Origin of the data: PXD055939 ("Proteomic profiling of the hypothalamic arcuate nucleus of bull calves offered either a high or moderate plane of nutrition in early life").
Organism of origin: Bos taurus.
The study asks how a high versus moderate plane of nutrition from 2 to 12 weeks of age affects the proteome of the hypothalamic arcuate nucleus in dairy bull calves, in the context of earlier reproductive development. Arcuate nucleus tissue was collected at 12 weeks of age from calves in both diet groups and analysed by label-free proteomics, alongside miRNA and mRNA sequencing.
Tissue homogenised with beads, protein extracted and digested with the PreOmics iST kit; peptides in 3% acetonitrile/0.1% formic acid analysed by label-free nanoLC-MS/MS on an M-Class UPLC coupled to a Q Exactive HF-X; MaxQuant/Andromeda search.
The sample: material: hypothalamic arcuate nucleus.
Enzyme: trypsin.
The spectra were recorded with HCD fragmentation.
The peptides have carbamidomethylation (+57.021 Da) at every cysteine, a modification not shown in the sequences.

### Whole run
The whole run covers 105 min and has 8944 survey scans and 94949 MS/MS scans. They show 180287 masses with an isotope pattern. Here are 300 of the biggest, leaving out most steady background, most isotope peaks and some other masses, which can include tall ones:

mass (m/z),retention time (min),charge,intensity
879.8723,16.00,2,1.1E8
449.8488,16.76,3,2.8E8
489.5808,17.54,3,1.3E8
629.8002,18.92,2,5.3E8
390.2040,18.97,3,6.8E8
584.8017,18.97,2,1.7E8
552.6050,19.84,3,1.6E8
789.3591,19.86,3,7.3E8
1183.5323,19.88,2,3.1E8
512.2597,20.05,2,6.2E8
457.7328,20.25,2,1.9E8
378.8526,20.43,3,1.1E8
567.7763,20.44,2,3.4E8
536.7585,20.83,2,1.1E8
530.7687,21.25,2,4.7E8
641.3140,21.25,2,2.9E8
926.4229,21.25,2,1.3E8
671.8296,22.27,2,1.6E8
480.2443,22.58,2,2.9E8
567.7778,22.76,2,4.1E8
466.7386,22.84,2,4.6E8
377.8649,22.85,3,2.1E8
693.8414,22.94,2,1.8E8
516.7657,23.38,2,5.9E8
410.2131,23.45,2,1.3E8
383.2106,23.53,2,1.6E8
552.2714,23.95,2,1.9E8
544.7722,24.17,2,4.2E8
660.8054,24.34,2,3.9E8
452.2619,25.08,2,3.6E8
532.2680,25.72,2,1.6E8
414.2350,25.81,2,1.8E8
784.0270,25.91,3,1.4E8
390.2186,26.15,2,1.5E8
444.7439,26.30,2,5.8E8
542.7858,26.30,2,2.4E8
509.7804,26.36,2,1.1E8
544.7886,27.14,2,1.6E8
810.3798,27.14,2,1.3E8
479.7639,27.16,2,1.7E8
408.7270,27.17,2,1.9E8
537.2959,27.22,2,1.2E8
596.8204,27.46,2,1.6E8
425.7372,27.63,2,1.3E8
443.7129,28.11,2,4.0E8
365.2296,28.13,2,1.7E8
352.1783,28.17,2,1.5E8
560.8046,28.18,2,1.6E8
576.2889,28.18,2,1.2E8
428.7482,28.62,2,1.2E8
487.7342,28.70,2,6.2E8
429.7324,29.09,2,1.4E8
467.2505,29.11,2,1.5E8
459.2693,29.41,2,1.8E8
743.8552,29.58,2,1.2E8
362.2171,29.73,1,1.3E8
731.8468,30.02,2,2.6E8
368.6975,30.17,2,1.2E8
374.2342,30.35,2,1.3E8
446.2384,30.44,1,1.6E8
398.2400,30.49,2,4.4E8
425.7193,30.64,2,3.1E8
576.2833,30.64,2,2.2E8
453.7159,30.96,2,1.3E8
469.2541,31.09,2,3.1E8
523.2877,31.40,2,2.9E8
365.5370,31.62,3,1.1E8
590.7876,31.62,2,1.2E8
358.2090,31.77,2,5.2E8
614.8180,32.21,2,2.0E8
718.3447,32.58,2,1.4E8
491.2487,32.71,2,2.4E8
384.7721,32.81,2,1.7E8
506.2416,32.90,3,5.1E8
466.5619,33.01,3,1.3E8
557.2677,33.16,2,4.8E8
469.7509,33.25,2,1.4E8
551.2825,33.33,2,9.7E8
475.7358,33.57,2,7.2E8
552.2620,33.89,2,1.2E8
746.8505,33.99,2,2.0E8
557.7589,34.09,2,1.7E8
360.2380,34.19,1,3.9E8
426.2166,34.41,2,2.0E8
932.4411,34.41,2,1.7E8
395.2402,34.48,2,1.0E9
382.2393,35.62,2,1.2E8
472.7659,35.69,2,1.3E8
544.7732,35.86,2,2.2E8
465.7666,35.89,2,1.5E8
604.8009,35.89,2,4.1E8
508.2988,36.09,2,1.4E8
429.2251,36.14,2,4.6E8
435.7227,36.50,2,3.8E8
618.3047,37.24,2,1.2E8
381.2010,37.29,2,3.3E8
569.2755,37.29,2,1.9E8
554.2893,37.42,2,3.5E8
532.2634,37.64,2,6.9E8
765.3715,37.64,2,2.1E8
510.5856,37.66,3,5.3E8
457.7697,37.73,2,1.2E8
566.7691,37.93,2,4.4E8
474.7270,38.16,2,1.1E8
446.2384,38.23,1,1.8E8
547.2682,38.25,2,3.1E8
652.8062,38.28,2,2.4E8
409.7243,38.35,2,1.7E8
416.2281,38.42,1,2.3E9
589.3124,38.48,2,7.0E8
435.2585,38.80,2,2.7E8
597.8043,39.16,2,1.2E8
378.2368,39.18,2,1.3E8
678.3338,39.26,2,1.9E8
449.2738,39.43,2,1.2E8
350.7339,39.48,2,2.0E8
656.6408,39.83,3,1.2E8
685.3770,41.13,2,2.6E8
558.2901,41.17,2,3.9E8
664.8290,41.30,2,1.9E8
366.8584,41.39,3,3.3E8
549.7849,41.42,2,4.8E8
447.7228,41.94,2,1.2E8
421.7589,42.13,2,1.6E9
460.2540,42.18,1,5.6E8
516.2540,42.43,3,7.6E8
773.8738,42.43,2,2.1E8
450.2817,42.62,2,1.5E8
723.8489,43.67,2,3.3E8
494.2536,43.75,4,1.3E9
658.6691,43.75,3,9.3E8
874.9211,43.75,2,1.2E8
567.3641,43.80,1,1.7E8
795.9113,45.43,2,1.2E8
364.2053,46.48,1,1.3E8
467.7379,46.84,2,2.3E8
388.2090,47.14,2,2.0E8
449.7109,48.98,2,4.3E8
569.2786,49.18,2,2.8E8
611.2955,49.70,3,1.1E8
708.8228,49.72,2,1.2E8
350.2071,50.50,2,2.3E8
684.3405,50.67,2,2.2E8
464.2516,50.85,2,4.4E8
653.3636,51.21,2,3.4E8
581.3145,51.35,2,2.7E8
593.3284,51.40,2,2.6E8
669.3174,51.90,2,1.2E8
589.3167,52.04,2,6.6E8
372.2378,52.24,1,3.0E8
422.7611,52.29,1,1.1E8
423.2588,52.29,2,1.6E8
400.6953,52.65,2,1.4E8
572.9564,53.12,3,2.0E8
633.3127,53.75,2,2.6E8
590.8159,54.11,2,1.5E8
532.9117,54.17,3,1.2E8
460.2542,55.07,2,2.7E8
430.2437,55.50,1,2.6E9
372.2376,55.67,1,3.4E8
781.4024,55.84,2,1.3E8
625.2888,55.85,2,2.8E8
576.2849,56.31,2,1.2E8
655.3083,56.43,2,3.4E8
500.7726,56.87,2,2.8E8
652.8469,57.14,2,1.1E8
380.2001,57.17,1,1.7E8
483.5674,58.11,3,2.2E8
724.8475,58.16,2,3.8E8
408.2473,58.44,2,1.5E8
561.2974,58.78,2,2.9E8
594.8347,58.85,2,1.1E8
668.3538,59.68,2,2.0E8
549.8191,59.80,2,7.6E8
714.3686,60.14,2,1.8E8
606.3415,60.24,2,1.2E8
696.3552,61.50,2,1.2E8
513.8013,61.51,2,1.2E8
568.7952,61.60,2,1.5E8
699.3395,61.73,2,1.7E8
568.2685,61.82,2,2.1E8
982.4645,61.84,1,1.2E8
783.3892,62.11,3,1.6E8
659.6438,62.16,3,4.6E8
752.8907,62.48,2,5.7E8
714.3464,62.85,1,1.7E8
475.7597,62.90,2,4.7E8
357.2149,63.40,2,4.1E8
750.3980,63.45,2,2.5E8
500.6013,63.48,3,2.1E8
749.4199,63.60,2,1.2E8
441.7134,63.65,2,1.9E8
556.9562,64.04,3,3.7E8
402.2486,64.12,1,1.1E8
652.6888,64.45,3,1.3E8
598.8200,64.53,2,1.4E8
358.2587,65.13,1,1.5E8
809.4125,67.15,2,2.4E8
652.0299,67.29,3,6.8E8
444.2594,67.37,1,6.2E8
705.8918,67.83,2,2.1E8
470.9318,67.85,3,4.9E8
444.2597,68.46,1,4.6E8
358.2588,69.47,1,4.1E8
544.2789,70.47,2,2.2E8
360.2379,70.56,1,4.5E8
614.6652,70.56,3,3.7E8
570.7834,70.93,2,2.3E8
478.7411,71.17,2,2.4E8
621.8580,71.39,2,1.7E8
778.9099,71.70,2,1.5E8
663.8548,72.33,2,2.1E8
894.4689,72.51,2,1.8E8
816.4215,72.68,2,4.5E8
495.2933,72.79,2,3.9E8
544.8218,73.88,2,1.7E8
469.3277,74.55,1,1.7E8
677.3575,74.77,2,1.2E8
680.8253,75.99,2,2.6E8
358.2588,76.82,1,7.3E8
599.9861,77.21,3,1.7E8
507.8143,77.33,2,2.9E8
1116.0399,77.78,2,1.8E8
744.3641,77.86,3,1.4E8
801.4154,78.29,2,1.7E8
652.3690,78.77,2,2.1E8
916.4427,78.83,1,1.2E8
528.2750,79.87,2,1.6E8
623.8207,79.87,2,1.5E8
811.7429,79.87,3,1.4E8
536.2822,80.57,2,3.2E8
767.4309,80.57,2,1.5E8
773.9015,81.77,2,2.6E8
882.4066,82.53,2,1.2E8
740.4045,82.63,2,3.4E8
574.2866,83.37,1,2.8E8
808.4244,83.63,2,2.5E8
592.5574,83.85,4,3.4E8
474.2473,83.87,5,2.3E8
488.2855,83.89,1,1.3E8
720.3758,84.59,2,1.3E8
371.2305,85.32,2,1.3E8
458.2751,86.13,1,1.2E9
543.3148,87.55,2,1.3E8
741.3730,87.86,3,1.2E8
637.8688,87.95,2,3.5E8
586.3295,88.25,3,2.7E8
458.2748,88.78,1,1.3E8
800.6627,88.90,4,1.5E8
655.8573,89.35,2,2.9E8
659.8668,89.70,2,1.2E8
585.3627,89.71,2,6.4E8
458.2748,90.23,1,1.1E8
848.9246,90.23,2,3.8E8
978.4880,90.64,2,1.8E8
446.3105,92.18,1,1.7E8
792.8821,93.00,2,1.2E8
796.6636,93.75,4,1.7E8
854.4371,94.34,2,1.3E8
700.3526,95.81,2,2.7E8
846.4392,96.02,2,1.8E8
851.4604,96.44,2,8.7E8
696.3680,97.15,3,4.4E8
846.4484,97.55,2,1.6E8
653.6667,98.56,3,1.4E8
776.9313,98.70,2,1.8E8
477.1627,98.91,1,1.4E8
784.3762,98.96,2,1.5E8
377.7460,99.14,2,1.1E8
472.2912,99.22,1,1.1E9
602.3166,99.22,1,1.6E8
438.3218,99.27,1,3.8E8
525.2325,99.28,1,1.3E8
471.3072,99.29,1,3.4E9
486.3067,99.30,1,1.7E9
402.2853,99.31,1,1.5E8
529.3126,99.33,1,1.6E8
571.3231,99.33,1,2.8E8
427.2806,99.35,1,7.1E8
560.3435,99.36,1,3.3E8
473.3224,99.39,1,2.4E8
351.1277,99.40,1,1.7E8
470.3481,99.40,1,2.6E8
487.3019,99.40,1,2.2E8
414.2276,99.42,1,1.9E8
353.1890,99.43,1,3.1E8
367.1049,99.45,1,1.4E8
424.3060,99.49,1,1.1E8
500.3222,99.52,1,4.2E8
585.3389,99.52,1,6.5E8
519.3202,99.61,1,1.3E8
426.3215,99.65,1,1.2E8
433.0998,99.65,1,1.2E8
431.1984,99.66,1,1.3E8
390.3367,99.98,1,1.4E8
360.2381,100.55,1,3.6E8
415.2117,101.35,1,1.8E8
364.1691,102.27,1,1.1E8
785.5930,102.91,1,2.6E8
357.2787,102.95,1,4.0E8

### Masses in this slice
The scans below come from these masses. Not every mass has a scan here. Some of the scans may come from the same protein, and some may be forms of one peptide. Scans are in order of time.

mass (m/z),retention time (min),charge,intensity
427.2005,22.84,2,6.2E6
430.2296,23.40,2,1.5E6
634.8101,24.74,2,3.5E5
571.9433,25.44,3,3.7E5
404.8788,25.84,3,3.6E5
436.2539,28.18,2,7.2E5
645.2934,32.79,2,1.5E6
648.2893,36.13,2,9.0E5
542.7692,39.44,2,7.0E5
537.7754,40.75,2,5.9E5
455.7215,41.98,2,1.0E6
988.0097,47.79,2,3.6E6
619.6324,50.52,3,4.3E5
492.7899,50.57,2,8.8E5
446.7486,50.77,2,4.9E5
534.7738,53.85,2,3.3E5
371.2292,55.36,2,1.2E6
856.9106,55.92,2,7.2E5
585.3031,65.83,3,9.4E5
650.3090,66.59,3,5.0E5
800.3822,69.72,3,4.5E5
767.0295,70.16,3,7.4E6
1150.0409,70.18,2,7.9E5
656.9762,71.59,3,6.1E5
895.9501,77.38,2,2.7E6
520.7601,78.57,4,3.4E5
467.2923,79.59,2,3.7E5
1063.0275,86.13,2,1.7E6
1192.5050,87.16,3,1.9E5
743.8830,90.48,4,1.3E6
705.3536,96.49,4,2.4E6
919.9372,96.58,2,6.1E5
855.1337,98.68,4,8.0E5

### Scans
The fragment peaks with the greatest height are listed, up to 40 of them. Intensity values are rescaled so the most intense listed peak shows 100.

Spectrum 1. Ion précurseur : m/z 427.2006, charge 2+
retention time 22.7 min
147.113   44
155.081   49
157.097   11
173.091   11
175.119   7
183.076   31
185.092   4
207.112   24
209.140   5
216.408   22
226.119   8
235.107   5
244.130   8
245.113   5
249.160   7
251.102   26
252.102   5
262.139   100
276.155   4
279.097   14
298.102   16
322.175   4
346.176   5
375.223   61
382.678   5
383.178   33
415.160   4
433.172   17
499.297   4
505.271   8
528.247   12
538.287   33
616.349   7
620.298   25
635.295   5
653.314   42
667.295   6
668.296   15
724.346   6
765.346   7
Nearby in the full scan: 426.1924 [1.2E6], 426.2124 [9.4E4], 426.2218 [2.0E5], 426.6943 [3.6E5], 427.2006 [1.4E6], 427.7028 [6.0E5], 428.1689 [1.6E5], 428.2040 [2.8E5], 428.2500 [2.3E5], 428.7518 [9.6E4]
Proposed sequence: EADYIDK
Confidence in the match: 0.99
Alternative assignments: none
Source protein: Zeta-crystallin (CRYZ, O97764)
Ions assigned: [(262.14, "y2"), (375.22, "y3"), (147.11, "y1"), (653.31, "y5"), (538.29, "y4"), (183.08, "b2-18"), (251.10, "int(DY-28)"), (298.10, "b3-18"), (279.10, "int(DY)"), (173.09, "a2"), (244.13, "y2-18"), (724.35, "y6"), (245.11, "y2-17")]

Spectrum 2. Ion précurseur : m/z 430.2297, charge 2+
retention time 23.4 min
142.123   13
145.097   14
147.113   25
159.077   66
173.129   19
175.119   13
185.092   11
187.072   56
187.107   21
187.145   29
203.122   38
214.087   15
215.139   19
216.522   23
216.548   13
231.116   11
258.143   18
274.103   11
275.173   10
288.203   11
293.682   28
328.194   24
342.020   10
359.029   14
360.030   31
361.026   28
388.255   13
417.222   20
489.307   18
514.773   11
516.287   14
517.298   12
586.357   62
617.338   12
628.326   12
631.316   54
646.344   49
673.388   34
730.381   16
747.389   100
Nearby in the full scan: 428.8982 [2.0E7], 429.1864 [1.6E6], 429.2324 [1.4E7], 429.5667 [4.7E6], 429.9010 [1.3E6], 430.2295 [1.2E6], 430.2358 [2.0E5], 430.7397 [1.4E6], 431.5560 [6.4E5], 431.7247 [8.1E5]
Proposed sequence: DASPSALAK
Confidence in the match: 0.99
Alternative assignments: none
Source protein: Copine-6 (CPNE6, Q2KHY1)
Ions assigned: [(159.08, "a2"), (586.36, "y6"), (187.07, "b2"), (673.39, "y7"), (293.68, "y6(2+)"), (147.11, "y1"), (328.19, "y7-18(2+)"), (489.31, "y5"), (274.10, "b3")]

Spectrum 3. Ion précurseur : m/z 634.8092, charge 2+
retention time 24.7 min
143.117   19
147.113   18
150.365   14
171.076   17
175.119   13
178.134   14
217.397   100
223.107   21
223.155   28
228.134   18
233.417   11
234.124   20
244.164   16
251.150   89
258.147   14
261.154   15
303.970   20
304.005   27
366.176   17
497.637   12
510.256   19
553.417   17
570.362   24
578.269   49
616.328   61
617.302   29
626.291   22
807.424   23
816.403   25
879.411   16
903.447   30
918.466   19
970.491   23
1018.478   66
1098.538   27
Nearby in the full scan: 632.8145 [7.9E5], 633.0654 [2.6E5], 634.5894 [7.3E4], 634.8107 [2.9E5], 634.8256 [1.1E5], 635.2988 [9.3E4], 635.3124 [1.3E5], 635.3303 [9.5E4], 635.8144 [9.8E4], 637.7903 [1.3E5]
Proposed sequence: LHDSPLTDENK
Confidence in the match: 0.99
Alternative assignments: none
Source protein: N-alpha-acetyltransferase 15, NatA auxiliary subunit (NAA15, A0AAA9RY84)
Ions assigned: [(251.15, "b2"), (1018.48, "y9"), (578.27, "y10(2+)"), (903.45, "y8"), (223.16, "a2"), (816.40, "y7"), (626.29, "precursor-17(2+)"), (147.11, "y1"), (366.18, "b3"), (879.41, "b8"), (261.15, "y2")]

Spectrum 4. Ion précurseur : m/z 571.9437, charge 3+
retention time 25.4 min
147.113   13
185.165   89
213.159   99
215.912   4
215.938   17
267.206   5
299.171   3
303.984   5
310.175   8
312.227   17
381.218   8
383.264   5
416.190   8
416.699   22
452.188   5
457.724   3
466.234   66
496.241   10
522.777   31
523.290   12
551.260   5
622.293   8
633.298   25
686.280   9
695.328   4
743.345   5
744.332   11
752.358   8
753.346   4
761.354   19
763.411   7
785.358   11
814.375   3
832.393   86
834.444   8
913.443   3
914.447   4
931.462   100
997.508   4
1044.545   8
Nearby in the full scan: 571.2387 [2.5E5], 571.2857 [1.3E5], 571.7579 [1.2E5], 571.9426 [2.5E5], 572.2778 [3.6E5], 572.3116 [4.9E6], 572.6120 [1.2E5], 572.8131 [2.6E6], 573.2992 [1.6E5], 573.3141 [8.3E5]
Proposed sequence: IVLGQEQDSYGGGFDK picked at isotope +1
Confidence in the match: 0.45
Alternative assignments: HADHSSLTLGSGSSTTR (prob. 0.05); another sequence or form (prob. 0.50)
Source protein: Serum amyloid P-component (APCS, Q3T004), if the peptide is right
Ions assigned for the leading candidate: [(213.16, "b2"), (185.17, "a2"), (466.23, "y4"), (147.11, "y1"), (743.35, "y7"), (383.26, "b4"), (299.17, "int(LGQ)")]

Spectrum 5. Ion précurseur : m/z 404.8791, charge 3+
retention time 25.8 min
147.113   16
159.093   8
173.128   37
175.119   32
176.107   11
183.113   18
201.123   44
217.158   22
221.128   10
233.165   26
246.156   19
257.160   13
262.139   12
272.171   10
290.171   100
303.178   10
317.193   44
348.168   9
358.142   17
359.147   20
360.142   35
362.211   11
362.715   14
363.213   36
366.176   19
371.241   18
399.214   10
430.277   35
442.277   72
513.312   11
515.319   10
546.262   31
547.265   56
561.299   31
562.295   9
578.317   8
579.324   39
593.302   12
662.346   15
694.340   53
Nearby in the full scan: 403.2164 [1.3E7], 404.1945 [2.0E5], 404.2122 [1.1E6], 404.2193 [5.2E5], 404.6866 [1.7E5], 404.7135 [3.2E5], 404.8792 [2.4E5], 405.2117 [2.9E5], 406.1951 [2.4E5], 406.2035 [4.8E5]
Proposed sequence: SLSQHVEAVDK
Confidence in the match: 0.80
Alternative assignments: another sequence or form (prob. 0.20)
Source protein: Cerebellar deration related protein 2 like (CDR2L, A0AAA9SVG0), if the peptide is right
Ions assigned: [(201.12, "b2"), (173.13, "a2"), (183.11, "b2-18"), (147.11, "y1"), (262.14, "y2"), (399.21, "y7(2+)")]

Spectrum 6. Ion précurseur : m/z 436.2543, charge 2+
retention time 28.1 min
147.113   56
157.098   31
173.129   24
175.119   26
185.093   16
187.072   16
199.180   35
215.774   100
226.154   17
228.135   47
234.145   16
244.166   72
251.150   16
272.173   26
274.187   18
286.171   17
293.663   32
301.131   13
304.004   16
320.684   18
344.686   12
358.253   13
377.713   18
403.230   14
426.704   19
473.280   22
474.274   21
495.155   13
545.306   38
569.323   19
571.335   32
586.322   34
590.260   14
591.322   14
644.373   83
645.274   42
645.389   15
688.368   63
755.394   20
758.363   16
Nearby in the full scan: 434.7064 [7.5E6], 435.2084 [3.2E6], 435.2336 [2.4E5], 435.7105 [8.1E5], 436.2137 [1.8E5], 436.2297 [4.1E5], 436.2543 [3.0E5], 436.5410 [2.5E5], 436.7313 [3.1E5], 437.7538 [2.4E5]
Proposed sequence: VQVAAEVR
Confidence in the match: 0.99
Alternative assignments: none
Source protein: Nectin cell adhesion molecule 2 (NECTIN2, A0A3Q1MRJ9)
Ions assigned: [(644.37, "y6"), (228.14, "b2"), (545.31, "y5"), (175.12, "y1"), (377.71, "y7-18(2+)"), (274.19, "y2"), (403.23, "y3")]

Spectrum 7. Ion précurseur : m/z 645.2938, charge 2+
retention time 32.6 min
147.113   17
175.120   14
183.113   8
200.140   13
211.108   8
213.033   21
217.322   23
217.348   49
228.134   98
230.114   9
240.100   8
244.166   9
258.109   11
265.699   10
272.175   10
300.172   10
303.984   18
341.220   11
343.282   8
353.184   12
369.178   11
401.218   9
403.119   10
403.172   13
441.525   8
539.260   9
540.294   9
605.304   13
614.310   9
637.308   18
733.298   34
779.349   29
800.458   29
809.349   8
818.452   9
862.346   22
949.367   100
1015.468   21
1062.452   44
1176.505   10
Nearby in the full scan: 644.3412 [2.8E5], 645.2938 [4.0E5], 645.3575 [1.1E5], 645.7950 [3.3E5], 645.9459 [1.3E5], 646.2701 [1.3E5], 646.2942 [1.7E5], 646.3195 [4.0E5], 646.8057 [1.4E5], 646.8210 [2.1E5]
Proposed sequence: INISEGN[+0.9840]CPER
Confidence in the match: 0.95
Alternative assignments: none
Source protein: Poly(rC)-binding protein 1 (PCBP1, Q5E9A3)
Ions assigned: [(949.37, "y8"), (228.13, "b2"), (1062.45, "y9"), (733.30, "y6"), (862.35, "y7"), (175.12, "y1"), (200.14, "a2"), (341.22, "b3"), (1176.51, "y10"), (614.31, "b6"), (401.22, "y3"), (211.11, "b2-17")]

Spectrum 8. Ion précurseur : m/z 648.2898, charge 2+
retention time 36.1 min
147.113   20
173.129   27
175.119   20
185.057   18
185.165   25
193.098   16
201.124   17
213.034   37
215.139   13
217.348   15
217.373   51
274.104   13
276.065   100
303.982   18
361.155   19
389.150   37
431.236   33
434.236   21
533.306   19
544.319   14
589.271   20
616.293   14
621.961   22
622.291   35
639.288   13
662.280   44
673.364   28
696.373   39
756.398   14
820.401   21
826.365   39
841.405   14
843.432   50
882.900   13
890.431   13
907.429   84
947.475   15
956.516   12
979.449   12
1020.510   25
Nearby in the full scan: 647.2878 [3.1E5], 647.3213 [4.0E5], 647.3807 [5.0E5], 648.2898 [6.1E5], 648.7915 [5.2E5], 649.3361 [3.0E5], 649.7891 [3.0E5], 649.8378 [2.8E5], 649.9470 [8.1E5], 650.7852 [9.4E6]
Proposed sequence: CDISM[+15.9949]EIQQR
Confidence in the match: 0.99
Alternative assignments: none
Source protein: Protein PML (PML, A0A3Q1M8R6)
Ions assigned: [(276.07, "b2"), (907.43, "y7"), (843.43, "y7-64"), (389.15, "b3"), (431.24, "y3"), (673.36, "y5"), (1020.51, "y8"), (820.40, "y6"), (175.12, "y1"), (361.16, "a3"), (616.29, "precursor-64(2+)"), (544.32, "y4"), (756.40, "y6-64"), (639.29, "precursor-18(2+)"), (956.52, "y8-64")]

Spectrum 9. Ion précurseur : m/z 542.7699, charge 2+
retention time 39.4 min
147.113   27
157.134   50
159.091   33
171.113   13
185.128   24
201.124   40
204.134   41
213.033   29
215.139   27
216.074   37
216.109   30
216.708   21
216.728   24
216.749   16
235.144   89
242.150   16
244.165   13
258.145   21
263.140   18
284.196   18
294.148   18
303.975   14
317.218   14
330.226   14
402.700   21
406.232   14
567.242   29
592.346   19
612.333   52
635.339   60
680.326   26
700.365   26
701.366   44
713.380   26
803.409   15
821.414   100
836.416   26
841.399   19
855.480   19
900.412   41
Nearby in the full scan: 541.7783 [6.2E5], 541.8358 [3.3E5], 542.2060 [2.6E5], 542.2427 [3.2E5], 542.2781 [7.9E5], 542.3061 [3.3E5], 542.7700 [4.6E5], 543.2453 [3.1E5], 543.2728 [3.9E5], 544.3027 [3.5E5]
Proposed sequence: ALGYITGDM[+15.9949]K
Confidence in the match: 0.99
Alternative assignments: none
Source protein: Urea transporter 1 (SLC14A1, Q5QF96)
Ions assigned: [(157.13, "a2"), (900.41, "y8"), (567.24, "y5"), (147.11, "y1"), (680.33, "y6"), (836.42, "y8-64"), (185.13, "b2"), (294.15, "y2"), (242.15, "b3")]

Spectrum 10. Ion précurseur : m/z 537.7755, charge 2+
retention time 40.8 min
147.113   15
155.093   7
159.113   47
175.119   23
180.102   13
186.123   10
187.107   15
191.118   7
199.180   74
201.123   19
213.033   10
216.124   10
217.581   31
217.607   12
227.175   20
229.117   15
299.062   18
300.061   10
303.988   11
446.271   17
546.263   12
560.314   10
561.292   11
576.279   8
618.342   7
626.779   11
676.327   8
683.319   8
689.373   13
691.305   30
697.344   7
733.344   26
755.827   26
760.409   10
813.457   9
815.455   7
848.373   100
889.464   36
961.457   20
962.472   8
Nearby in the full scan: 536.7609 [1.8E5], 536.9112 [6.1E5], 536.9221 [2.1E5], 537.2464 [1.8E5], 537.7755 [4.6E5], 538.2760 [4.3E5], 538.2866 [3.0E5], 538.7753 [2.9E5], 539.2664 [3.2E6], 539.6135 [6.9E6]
Proposed sequence: LLDGDDGTLR
Confidence in the match: 0.99
Alternative assignments: none
Source protein: Copine-6 (CPNE6, Q2KHY1)
Ions assigned: [(848.37, "y8"), (199.18, "a2"), (733.34, "y7"), (175.12, "y1"), (227.18, "b2"), (961.46, "y9"), (446.27, "y4"), (676.33, "y6")]

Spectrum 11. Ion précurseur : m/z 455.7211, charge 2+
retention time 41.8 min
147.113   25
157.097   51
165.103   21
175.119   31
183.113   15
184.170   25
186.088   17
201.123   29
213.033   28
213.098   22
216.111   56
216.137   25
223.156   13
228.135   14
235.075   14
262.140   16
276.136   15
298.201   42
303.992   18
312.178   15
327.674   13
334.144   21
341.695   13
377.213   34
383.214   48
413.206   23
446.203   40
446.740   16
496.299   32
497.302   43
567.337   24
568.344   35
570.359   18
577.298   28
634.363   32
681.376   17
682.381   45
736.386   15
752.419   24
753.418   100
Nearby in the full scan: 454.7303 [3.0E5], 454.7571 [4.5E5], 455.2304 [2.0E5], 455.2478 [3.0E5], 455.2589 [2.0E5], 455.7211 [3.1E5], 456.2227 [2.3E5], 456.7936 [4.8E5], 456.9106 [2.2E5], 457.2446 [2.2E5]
Proposed sequence: unidentified

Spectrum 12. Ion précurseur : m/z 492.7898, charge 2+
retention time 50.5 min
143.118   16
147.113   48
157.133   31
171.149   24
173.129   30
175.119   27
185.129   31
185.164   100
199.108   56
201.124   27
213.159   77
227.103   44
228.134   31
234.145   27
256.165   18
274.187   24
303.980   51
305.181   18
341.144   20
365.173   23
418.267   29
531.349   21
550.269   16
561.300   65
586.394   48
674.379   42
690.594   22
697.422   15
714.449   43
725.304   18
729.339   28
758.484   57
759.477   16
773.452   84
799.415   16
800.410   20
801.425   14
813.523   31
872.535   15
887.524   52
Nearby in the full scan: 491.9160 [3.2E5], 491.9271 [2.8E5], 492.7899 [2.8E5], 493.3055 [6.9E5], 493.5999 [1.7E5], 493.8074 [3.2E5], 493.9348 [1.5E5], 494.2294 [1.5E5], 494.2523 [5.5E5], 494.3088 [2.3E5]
Proposed sequence: PENLLLASK
Confidence in the match: 0.99
Alternative assignments: none
Source protein: Calcium/calmodulin-dependent protein kinase type II subunit beta (CAMK2B, Q3MHJ9) (or a close relative)
Ions assigned: [(758.48, "y7"), (199.11, "a2"), (887.52, "y8"), (147.11, "y1"), (227.10, "b2"), (418.27, "y4"), (201.12, "y4-17(2+)"), (234.15, "y2"), (531.35, "y5"), (341.14, "b3"), (305.18, "y3")]

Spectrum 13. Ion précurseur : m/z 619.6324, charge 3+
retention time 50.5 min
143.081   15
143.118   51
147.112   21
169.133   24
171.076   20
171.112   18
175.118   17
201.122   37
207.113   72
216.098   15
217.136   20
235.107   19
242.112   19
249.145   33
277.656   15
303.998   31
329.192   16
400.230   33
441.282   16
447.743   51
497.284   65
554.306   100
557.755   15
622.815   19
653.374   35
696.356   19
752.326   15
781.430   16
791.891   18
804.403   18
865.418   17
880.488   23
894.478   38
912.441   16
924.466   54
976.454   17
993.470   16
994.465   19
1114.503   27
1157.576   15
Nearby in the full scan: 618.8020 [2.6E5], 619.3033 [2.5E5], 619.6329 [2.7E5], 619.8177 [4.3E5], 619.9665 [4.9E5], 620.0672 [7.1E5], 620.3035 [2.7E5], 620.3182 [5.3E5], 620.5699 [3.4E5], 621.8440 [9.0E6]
Proposed sequence: SFTNYSGGYSAEHPVIK
Confidence in the match: 0.90
Alternative assignments: none
Source protein: HECT-type E3 ubiquitin transferase (UBE3C, F1N703)
Ions assigned: [(207.11, "a2"), (880.49, "y8"), (147.11, "y1"), (622.82, "y12(2+)"), (235.11, "b2")]

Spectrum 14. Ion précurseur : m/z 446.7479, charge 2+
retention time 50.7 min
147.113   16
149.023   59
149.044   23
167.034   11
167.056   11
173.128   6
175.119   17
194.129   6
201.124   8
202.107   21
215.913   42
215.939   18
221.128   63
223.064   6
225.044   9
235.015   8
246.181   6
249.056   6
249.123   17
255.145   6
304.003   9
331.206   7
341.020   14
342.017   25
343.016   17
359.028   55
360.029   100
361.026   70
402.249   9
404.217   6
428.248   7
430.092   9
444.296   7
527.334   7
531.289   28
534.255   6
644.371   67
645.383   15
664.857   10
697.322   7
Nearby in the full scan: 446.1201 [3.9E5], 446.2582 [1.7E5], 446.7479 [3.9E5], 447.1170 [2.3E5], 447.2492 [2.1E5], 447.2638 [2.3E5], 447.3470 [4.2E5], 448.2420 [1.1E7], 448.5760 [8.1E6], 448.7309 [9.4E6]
Proposed sequence: TFIEINR
Confidence in the match: 0.98
Alternative assignments: none
Source protein: Solute carrier family 2, facilitated glucose transporter member 5 (SLC2A5, P58353)
Ions assigned: [(644.37, "y5"), (221.13, "a2"), (531.29, "y4"), (175.12, "y1"), (249.12, "b2"), (402.25, "y3")]

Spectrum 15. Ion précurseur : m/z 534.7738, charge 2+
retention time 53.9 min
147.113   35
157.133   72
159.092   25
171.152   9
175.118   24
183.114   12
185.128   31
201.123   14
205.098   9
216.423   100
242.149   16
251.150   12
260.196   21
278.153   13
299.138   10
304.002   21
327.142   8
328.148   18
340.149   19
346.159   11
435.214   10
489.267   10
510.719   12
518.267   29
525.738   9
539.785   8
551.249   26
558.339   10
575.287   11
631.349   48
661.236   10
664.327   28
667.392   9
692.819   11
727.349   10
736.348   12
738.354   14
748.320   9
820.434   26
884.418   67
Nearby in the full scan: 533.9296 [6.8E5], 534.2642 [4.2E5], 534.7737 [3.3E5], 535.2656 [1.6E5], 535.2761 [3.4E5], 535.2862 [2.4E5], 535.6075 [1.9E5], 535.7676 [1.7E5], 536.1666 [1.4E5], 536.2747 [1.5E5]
Against scan 9, this peptide measures about 15.99 Da lighter. Recurring here: scan 9's b2, b3 and y1. Moved by the same mass: scan 9's y2 to 278.15, y5 to 551.25, y6 to 664.33, y8 to 884.42.
Proposed sequence: ALGYITGDMK
Confidence in the match: 0.99
Alternative assignments: none
Source protein: Urea transporter 1 (SLC14A1, Q5QF96)
Ions assigned: [(157.13, "a2"), (884.42, "y8"), (147.11, "y1"), (185.13, "b2"), (664.33, "y6"), (551.25, "y5"), (242.15, "b3"), (278.15, "y2")]

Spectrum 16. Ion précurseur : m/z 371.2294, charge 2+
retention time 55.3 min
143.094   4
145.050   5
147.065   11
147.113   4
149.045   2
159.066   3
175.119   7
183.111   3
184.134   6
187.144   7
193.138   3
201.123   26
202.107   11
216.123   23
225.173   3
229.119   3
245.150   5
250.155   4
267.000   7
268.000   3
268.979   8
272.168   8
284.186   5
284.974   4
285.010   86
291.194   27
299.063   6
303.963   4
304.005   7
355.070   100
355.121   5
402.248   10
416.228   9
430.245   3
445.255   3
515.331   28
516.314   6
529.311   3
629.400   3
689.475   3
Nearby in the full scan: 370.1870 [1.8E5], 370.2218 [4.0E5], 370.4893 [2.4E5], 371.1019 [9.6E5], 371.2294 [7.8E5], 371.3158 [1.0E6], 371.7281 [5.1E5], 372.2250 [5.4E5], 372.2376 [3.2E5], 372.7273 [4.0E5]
Proposed sequence: unassigned

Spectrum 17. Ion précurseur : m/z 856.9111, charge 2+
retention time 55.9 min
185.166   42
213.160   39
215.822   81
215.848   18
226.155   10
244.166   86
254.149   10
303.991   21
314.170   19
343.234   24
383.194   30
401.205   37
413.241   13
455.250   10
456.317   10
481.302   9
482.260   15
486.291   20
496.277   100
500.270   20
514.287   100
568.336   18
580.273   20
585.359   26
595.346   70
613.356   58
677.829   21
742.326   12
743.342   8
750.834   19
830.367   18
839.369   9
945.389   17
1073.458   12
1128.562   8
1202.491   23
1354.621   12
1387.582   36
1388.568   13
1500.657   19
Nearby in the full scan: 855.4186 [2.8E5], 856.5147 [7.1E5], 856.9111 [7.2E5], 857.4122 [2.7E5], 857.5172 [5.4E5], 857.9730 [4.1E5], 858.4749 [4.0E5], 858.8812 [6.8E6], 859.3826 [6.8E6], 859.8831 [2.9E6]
Proposed sequence: IVLGQEQDSYGGGFDK
Confidence in the match: 0.99
Alternative assignments: none
Source protein: Serum amyloid P-component (APCS, Q3T004)
Ions assigned: [(185.17, "a2"), (213.16, "b2"), (1387.58, "y13"), (1202.49, "y11"), (580.27, "y6"), (750.83, "y14(2+)"), (1500.66, "y14"), (830.37, "y8"), (945.39, "y9"), (1073.46, "y10"), (742.33, "y14-17(2+)"), (743.34, "y7")]

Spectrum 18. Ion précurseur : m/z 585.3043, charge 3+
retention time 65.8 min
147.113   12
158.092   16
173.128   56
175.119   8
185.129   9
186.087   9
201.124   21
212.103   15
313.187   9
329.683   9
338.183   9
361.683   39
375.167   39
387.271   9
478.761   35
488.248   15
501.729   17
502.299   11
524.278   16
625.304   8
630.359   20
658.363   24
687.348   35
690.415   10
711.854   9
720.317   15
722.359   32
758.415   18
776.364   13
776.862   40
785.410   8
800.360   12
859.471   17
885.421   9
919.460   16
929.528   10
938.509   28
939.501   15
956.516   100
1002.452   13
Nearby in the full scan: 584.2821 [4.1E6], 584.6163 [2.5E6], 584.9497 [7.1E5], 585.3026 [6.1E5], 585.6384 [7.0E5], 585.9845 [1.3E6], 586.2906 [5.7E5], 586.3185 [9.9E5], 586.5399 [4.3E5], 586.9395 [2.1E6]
Proposed sequence: NATVHPGLELPLM[+15.9949]M[+15.9949]AK
Confidence in the match: 0.90
Alternative assignments: none
Source protein: Phosphoribosyl pyrophosphate synthase-associated protein 1 (PRPSAP1, Q08DW2)
Ions assigned: [(361.68, "y6(2+)"), (722.36, "y6"), (658.36, "y6-64"), (201.12, "y2-17"), (919.46, "b9"), (158.09, "a2"), (147.11, "y1"), (329.68, "y6-64(2+)"), (186.09, "b2"), (625.30, "y5")]
Probable co-eluting peptide: IAQPNYIPTQQDVLR/3 at m/z 585.98, with y1 175.12, b2 185.13, b3 313.19, y3 387.27, y4 502.30, y5 630.36, b6 687.35, y6 758.42, y8 956.52

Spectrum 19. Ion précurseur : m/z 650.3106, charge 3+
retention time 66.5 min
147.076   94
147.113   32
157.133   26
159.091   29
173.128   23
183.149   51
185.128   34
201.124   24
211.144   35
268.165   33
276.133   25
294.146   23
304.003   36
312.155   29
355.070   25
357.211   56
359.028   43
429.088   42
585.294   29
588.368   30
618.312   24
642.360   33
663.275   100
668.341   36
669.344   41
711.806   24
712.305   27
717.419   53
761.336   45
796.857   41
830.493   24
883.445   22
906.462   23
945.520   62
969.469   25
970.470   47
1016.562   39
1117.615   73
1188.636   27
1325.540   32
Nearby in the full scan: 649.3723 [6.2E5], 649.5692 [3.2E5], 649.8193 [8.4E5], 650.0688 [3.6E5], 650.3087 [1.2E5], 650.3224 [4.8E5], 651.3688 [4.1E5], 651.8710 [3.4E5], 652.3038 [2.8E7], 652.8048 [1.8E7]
Proposed sequence: WQN[+0.9840]VHFHCSGAPVAPLQ
Confidence in the match: 0.55
Alternative assignments: WQ[+0.9840]NVHFHCSGAPVAPLQ (prob. 0.20); another sequence or form (prob. 0.25)
Source protein: Calcium/calmodulin-dependent protein kinase type II subunit beta (CAMK2B, Q3MHJ9), if the peptide is right
Ions assigned for the leading candidate: [(663.28, "b11(2+)"), (147.08, "y1"), (357.21, "y3"), (761.34, "b13(2+)"), (796.86, "b14(2+)"), (268.17, "int(APV)"), (1325.54, "b11"), (159.09, "Imm-W"), (712.31, "b12(2+) M+1"), (711.81, "b12(2+)")]

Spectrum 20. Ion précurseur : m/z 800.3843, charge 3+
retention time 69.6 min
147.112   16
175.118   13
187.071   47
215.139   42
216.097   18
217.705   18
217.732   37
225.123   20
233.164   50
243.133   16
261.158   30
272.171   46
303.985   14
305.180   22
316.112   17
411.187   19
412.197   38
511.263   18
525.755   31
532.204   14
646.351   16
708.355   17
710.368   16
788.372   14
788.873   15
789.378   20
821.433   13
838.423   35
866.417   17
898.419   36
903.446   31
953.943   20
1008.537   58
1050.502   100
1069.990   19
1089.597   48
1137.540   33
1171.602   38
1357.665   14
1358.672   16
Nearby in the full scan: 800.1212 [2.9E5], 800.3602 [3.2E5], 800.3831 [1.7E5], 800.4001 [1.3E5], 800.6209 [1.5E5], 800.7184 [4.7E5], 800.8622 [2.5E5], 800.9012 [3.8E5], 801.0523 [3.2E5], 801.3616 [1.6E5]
Proposed sequence: LFSQQGYFLQM[+15.9949]HPDGTIDGTK
Confidence in the match: 0.90
Alternative assignments: none
Source protein: Fibroblast growth factor (FGF12, A0AAA9T5B4)
Ions assigned: [(233.16, "a2"), (898.42, "y16(2+)"), (903.45, "y9"), (261.16, "b2"), (305.18, "y3"), (789.38, "b13-17(2+) M+1"), (953.94, "y17-17(2+)"), (1069.99, "y19(2+)"), (866.42, "y16-64(2+)"), (147.11, "y1"), (788.87, "b13-17(2+)"), (788.37, "y14(2+)")]
Probable co-eluting peptide: ELGEYGLQAYTEVK/2 at m/z 800.40, with b2 243.13, y6 710.37, y7 838.42, y9 1008.54, y10 1171.60, y12 1357.67

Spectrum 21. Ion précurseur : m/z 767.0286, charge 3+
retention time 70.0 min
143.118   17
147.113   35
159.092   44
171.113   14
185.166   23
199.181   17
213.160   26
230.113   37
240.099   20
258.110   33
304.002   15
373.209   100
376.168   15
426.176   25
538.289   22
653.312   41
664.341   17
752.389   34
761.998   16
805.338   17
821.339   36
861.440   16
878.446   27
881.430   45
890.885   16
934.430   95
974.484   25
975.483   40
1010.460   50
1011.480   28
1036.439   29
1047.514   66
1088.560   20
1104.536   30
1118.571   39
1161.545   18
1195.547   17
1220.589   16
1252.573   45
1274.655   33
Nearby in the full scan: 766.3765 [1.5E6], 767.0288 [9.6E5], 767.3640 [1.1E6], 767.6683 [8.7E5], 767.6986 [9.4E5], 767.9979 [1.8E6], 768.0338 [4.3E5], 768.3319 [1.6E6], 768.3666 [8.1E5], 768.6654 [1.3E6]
Proposed sequence: ADYDREALLGGQEEVDEYVK
Confidence in the match: 0.99
Alternative assignments: none
Source protein: Reticulocalbin-2 (RCN2, Q0VCQ9)
Ions assigned: [(934.43, "b8"), (1047.51, "b9"), (1010.46, "y8"), (881.43, "y7"), (1252.57, "y11"), (653.31, "y5"), (975.48, "y17(2+)"), (230.11, "int(QE-28)"), (821.34, "b7"), (147.11, "y1"), (752.39, "y6"), (258.11, "int(QE)"), (1104.54, "b10"), (538.29, "y4"), (240.10, "int(QE-18)"), (1161.55, "b11"), (143.12, "int(LG-28)"), (1195.55, "y10"), (171.11, "int(LG)")]

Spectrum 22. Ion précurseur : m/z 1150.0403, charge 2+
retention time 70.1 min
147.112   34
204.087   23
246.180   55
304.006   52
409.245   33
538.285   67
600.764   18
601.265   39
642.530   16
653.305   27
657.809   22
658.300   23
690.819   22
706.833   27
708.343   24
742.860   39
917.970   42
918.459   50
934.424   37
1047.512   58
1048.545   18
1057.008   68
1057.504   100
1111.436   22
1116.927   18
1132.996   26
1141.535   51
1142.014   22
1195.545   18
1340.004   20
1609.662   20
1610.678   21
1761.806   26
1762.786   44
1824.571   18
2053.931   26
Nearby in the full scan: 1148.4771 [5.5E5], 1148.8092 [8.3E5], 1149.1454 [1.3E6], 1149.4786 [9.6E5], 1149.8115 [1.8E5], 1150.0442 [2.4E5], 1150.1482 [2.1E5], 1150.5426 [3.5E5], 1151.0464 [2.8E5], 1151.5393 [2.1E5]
The same neutral mass as scan 21, at another charge and at about the same time. The peaks in common include that scan's b8, b9, y1, y4, y5 and y10.
Proposed sequence: ADYDREALLGGQEEVDEYVK
Confidence in the match: 0.99
Alternative assignments: none
Source protein: Reticulocalbin-2 (RCN2, Q0VCQ9)
Ions assigned: [(1057.50, "y18(2+) M+1"), (1057.01, "y18(2+)"), (538.29, "y4"), (1047.51, "b9"), (246.18, "y2"), (1141.54, "precursor-17(2+)"), (917.97, "y16(2+)"), (934.42, "b8"), (147.11, "y1"), (409.25, "y3"), (653.31, "y5"), (1761.81, "b16"), (1195.55, "y10")]

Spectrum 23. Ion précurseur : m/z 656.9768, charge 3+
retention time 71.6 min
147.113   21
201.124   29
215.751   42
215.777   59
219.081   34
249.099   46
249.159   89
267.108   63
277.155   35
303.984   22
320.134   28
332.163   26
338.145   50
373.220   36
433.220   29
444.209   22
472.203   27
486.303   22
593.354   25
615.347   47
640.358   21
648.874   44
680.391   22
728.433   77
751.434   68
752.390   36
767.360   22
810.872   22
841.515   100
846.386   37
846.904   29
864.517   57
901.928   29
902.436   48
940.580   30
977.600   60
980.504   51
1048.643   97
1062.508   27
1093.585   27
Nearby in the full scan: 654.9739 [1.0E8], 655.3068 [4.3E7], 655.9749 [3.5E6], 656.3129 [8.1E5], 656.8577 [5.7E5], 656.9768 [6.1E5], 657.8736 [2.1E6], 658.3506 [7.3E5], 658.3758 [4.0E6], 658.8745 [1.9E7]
Proposed sequence: LYASDQEVLDM[+15.9949]HDFLR picked at isotope +1
Confidence in the match: 0.75
Alternative assignments: another sequence or form (prob. 0.25)
Source protein: Protein PML (PML, A0A3Q1M8R6), if the peptide is right
Ions assigned: [(249.16, "a2"), (846.39, "y14(2+)"), (277.16, "b2"), (1062.51, "y8"), (810.87, "y13(2+)"), (767.36, "y12(2+)")]

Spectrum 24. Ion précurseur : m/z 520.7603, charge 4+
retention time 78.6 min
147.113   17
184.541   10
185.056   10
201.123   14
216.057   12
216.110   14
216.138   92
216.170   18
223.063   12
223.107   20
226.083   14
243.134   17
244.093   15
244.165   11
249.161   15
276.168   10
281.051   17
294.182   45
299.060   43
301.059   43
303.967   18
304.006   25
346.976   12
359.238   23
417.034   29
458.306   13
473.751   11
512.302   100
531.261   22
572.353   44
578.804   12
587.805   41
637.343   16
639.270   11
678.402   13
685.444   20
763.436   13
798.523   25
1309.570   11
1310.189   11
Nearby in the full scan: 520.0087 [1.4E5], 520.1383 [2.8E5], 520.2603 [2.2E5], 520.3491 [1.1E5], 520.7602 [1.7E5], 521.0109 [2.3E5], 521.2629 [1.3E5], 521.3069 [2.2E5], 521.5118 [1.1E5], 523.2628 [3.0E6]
Proposed sequence: LYASDQEVLDMHDFLRK
Confidence in the match: 0.90
Alternative assignments: none
Source protein: Protein PML (PML, A0A3Q1M8R6)
Ions assigned: [(587.81, "y9(2+)"), (531.26, "y8(2+)"), (147.11, "y1"), (637.34, "y10(2+)"), (249.16, "a2"), (678.40, "y5"), (578.80, "y9-18(2+)"), (473.75, "y7(2+)")]
Probable co-eluting peptide: QDLLNVLAR/2 at m/z 521.31, with b2 244.09, y3 359.24, y4 458.31, y5 572.35, y7 798.52

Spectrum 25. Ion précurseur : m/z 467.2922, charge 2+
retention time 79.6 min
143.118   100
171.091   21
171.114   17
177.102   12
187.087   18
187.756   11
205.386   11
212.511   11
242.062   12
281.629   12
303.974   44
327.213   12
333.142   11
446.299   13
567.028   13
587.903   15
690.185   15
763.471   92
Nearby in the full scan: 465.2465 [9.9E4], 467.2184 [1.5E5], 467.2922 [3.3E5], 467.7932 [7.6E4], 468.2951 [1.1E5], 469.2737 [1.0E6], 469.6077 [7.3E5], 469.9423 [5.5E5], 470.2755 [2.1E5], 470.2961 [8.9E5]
Proposed sequence: AVGFISVLK
Confidence in the match: 0.90
Alternative assignments: none
Source protein: Solute carrier family 2, facilitated glucose transporter member 5 (SLC2A5, P58353)
Ions assigned: [(143.12, "a2"), (763.47, "y7"), (171.11, "b2"), (446.30, "y4")]

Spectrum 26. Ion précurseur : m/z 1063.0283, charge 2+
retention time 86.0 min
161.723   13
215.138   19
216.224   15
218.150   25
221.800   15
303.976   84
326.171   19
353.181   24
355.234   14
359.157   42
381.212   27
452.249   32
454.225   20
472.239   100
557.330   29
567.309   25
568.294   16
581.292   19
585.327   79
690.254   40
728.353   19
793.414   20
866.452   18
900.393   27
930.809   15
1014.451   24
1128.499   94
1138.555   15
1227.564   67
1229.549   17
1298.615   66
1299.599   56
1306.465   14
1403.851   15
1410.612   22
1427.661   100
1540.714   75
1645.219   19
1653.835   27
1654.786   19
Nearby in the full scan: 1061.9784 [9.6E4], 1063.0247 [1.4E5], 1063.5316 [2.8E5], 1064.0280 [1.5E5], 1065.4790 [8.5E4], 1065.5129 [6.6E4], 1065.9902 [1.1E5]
Proposed sequence: ITEQLIEAVNNGDFEAYAK
Confidence in the match: 0.99
Alternative assignments: none
Source protein: Calcium/calmodulin-dependent protein kinase type II subunit beta (CAMK2B, Q3MHJ9)
Ions assigned: [(1427.66, "y13"), (472.24, "b4"), (1128.50, "y10"), (585.33, "b5"), (1540.71, "y14"), (1227.56, "y11"), (1298.62, "y12"), (359.16, "int(TEQ)"), (452.25, "y4"), (557.33, "a5"), (1653.84, "y15"), (381.21, "y3"), (900.39, "y8"), (218.15, "y2"), (567.31, "b5-18"), (1014.45, "y9"), (1410.61, "y13-17"), (454.23, "b4-18"), (326.17, "b3-18"), (215.14, "b2"), (581.29, "y5"), (728.35, "y6"), (568.29, "b5-17"), (355.23, "int(QLI)")]

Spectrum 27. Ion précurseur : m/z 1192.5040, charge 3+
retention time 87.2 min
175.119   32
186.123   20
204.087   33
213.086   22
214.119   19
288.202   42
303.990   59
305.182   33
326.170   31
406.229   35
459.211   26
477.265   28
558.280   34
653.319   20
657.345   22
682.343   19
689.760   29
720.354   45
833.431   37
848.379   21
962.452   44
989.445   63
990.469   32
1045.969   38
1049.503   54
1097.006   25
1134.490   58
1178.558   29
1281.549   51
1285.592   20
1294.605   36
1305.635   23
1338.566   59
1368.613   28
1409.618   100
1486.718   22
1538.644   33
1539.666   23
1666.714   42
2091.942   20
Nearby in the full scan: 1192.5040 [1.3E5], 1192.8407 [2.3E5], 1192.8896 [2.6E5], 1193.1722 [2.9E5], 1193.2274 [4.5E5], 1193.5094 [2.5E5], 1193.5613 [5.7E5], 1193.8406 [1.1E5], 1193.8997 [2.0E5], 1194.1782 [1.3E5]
Proposed sequence: NVETLEGNQGQM[+15.9949]CINM[+15.9949]EWGAFGDNGCLDDIR
Confidence in the match: 0.90
Alternative assignments: none
Source protein: hexokinase (HK1, A0A3Q1M0F0)
Ions assigned: [(1409.62, "y13"), (1134.49, "y10"), (1281.55, "y11"), (962.45, "y8"), (288.20, "y2"), (175.12, "y1"), (848.38, "y7"), (186.12, "a2"), (214.12, "b2")]

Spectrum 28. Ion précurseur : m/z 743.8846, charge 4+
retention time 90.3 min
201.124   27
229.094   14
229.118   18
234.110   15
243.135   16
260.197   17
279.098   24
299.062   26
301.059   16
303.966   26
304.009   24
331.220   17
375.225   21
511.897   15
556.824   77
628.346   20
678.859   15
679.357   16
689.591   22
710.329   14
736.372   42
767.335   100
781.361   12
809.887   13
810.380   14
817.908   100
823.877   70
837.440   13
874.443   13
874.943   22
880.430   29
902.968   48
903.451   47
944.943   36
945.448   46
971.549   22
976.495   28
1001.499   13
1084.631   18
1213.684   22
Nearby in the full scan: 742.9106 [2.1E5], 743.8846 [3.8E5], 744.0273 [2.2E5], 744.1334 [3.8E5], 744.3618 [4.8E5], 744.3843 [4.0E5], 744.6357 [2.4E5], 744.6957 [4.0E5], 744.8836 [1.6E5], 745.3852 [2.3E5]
Proposed sequence: NPPSARN[+0.9840]GGHETDAQILELNQQLLDLK
Confidence in the match: 0.75
Alternative assignments: N[+0.9840]PPSARNGGHETDAQILELNQQLLDLK (prob. 0.05); NPPSARNGGHETDAQ[+0.9840]ILELNQQLLDLK (prob. 0.05); another sequence or form (prob. 0.15)
Source protein: Microtubule-associated protein RP/EB family member 3 (MAPRE3, A0AAF6DLX7)
Ions assigned for the leading candidate: [(767.34, "b15(2+)"), (823.88, "b16(2+)"), (945.45, "b18(2+) M+1"), (944.94, "b18(2+)"), (880.43, "b17(2+)"), (971.55, "y8"), (1213.68, "y10"), (375.23, "y3"), (1084.63, "y9"), (260.20, "y2"), (511.90, "b15(3+)"), (1001.50, "b19(2+)")]

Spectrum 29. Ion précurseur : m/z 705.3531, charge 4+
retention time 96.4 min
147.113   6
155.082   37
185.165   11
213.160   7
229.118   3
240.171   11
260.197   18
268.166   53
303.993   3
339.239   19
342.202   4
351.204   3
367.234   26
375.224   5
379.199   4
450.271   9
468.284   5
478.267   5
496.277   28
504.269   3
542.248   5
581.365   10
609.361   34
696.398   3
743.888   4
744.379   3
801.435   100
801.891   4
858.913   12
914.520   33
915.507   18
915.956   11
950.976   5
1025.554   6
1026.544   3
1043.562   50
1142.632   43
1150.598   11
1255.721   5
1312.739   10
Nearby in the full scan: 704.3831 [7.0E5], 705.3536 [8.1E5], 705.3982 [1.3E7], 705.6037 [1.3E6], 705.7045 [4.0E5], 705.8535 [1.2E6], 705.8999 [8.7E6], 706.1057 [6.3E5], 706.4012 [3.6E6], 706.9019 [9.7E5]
Proposed sequence: VIDFVENTALDDAEEESFRQLHLK
Confidence in the match: 0.90
Alternative assignments: none
Source protein: Reticulocalbin-2 (RCN2, Q0VCQ9)
Ions assigned: [(260.20, "y2"), (858.91, "y14(2+)"), (185.17, "a2"), (213.16, "b2"), (147.11, "y1"), (950.98, "y16(2+)"), (743.89, "y12(2+)")]
Probable co-eluting peptide: PGIVELPSLEDLK/2 at m/z 705.40, with b2 155.08, b3 268.17, b4 367.23, y3 375.22, b5 496.28, y4 504.27, b6 609.36, y7 801.44, y8 914.52, y9 1043.56, y10 1142.63, b11 1150.60, y11 1255.72, y12 1312.74

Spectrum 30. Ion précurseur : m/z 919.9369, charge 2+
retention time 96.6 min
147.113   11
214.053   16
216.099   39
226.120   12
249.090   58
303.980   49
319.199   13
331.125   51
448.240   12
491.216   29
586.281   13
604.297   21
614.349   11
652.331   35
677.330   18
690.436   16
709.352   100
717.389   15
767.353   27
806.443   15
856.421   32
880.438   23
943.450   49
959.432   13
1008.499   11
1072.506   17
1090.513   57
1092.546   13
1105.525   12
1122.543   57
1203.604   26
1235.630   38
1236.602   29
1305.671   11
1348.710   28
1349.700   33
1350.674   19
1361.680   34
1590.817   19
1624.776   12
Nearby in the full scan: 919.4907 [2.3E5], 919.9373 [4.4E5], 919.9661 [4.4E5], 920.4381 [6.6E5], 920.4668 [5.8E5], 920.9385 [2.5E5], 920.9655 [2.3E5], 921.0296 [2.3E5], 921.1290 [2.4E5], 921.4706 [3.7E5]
Proposed sequence: SQDFGTLFSFPSYSQK
Confidence in the match: 0.99
Alternative assignments: none
Source protein: DNA topoisomerase 2 (TOP2B, A0AAA9T1Q6)
Ions assigned: [(709.35, "y6"), (1090.51, "y9"), (331.13, "b3"), (943.45, "y8"), (216.10, "b2"), (1361.68, "y12"), (856.42, "y7"), (1203.60, "y10"), (1072.51, "y9-18"), (147.11, "y1")]

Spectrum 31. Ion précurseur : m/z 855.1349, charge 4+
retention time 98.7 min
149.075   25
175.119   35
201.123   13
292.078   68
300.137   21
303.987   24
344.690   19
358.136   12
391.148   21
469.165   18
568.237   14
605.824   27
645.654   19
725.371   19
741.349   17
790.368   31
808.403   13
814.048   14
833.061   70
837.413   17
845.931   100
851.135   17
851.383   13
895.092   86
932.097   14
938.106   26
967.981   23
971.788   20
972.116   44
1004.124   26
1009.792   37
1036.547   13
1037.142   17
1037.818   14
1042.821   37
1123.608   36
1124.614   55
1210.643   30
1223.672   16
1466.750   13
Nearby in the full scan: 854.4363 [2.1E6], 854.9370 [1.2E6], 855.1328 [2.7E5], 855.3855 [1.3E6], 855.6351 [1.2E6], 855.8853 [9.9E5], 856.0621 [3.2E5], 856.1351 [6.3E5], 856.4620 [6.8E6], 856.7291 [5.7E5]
Proposed sequence: MCVNTEWGAFGDDGALEDIRTEFDREIDR
Confidence in the match: 0.90
Alternative assignments: none
Source protein: hexokinase (HK1, A0A3Q1M0F0)
Ions assigned: [(895.09, "y23(3+)"), (833.06, "y22(3+)"), (292.08, "b2"), (972.12, "y25(3+) M+1"), (1042.82, "y27(3+)"), (1009.79, "y26(3+)"), (175.12, "y1"), (790.37, "y20(3+)"), (938.11, "y24(3+)"), (967.98, "y16(2+)"), (391.15, "b3"), (971.79, "y25(3+)"), (344.69, "y5(2+)"), (645.65, "y16(3+)"), (725.37, "y11(2+)"), (741.35, "y19(3+)"), (814.05, "y21(3+)")]

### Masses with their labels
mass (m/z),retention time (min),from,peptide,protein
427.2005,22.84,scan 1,EADYIDK,CRYZ
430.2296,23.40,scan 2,DASPSALAK,CPNE6
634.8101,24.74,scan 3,LHDSPLTDENK,NAA15
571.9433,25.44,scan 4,IVLGQEQDSYGGGFDK picked at isotope +1 (only a guess),"APCS, if the peptide is right"
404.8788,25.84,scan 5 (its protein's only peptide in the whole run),SLSQHVEAVDK (uncertain),"CDR2L, if the peptide is right (rests on one peptide)"
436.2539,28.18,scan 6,VQVAAEVR,NECTIN2
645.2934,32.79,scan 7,INISEGN[+0.9840]CPER,PCBP1
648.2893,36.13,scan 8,CDISM[+15.9949]EIQQR,PML
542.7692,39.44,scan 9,ALGYITGDM[+15.9949]K,SLC14A1
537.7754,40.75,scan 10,LLDGDDGTLR,CPNE6
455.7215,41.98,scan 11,no label,-
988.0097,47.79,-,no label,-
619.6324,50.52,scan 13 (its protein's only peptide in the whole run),SFTNYSGGYSAEHPVIK,UBE3C (rests on one peptide)
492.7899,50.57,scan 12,PENLLLASK,CAMK2B (or a close relative)
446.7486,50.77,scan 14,TFIEINR,SLC2A5
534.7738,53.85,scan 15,ALGYITGDMK,SLC14A1
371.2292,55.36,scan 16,no label,-
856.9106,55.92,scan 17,IVLGQEQDSYGGGFDK,APCS
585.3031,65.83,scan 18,NATVHPGLELPLM[+15.9949]M[+15.9949]AK,PRPSAP1
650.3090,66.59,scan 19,WQN[+0.9840]VHFHCSGAPVAPLQ (uncertain),"CAMK2B, if the peptide is right"
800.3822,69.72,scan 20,LFSQQGYFLQM[+15.9949]HPDGTIDGTK,FGF12
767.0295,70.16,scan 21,ADYDREALLGGQEEVDEYVK,RCN2
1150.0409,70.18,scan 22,ADYDREALLGGQEEVDEYVK,RCN2
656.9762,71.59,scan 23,LYASDQEVLDM[+15.9949]HDFLR picked at isotope +1 (uncertain),"PML, if the peptide is right"
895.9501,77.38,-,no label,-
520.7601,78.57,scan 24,LYASDQEVLDMHDFLRK,PML
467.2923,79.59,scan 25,AVGFISVLK,SLC2A5
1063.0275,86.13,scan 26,ITEQLIEAVNNGDFEAYAK,CAMK2B
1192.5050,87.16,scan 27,NVETLEGNQGQM[+15.9949]CINM[+15.9949]EWGAFGDNGCLDDIR,HK1
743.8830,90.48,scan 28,NPPSARN[+0.9840]GGHETDAQILELNQQLLDLK (site uncertain),MAPRE3
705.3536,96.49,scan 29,VIDFVENTALDDAEEESFRQLHLK,RCN2
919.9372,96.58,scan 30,SQDFGTLFSFPSYSQK,TOP2B
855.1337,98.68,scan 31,MCVNTEWGAFGDDGALEDIRTEFDREIDR,HK1

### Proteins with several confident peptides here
- Scans 2 and 10: 2 peptides of Copine-6 (CPNE6, Q2KHY1). These scans cover residues 481-490 and 512-520 of its 557 residues.
- Scans 8 and 24: 2 peptides of Protein PML (PML, A0A3Q1M8R6). These scans cover residues 227-236 and 338-354 of its 871 residues. Scan 23 may belong here too.
- Scans 12 and 26: 2 peptides of Calcium/calmodulin-dependent protein kinase type II subunit beta (CAMK2B, Q3MHJ9). These scans cover residues 139-147 and 417-435 of its 542 residues. 1 of the peptides could also come from a close relative. Scan 19 may belong here too.
- Scans 14 and 25: 2 peptides of Solute carrier family 2, facilitated glucose transporter member 5 (SLC2A5, P58353). These scans cover residues 259-267 and 467-473 of its 501 residues.
- Scans 21, 22 and 29: 2 peptides of Reticulocalbin-2 (RCN2, Q0VCQ9). These scans cover residues 37-56 and 130-153 of its 317 residues.
- Scans 27 and 31: 2 peptides of hexokinase (HK1, A0A3Q1M0F0). These scans cover residues 333-361 and 770-800 of its 995 residues.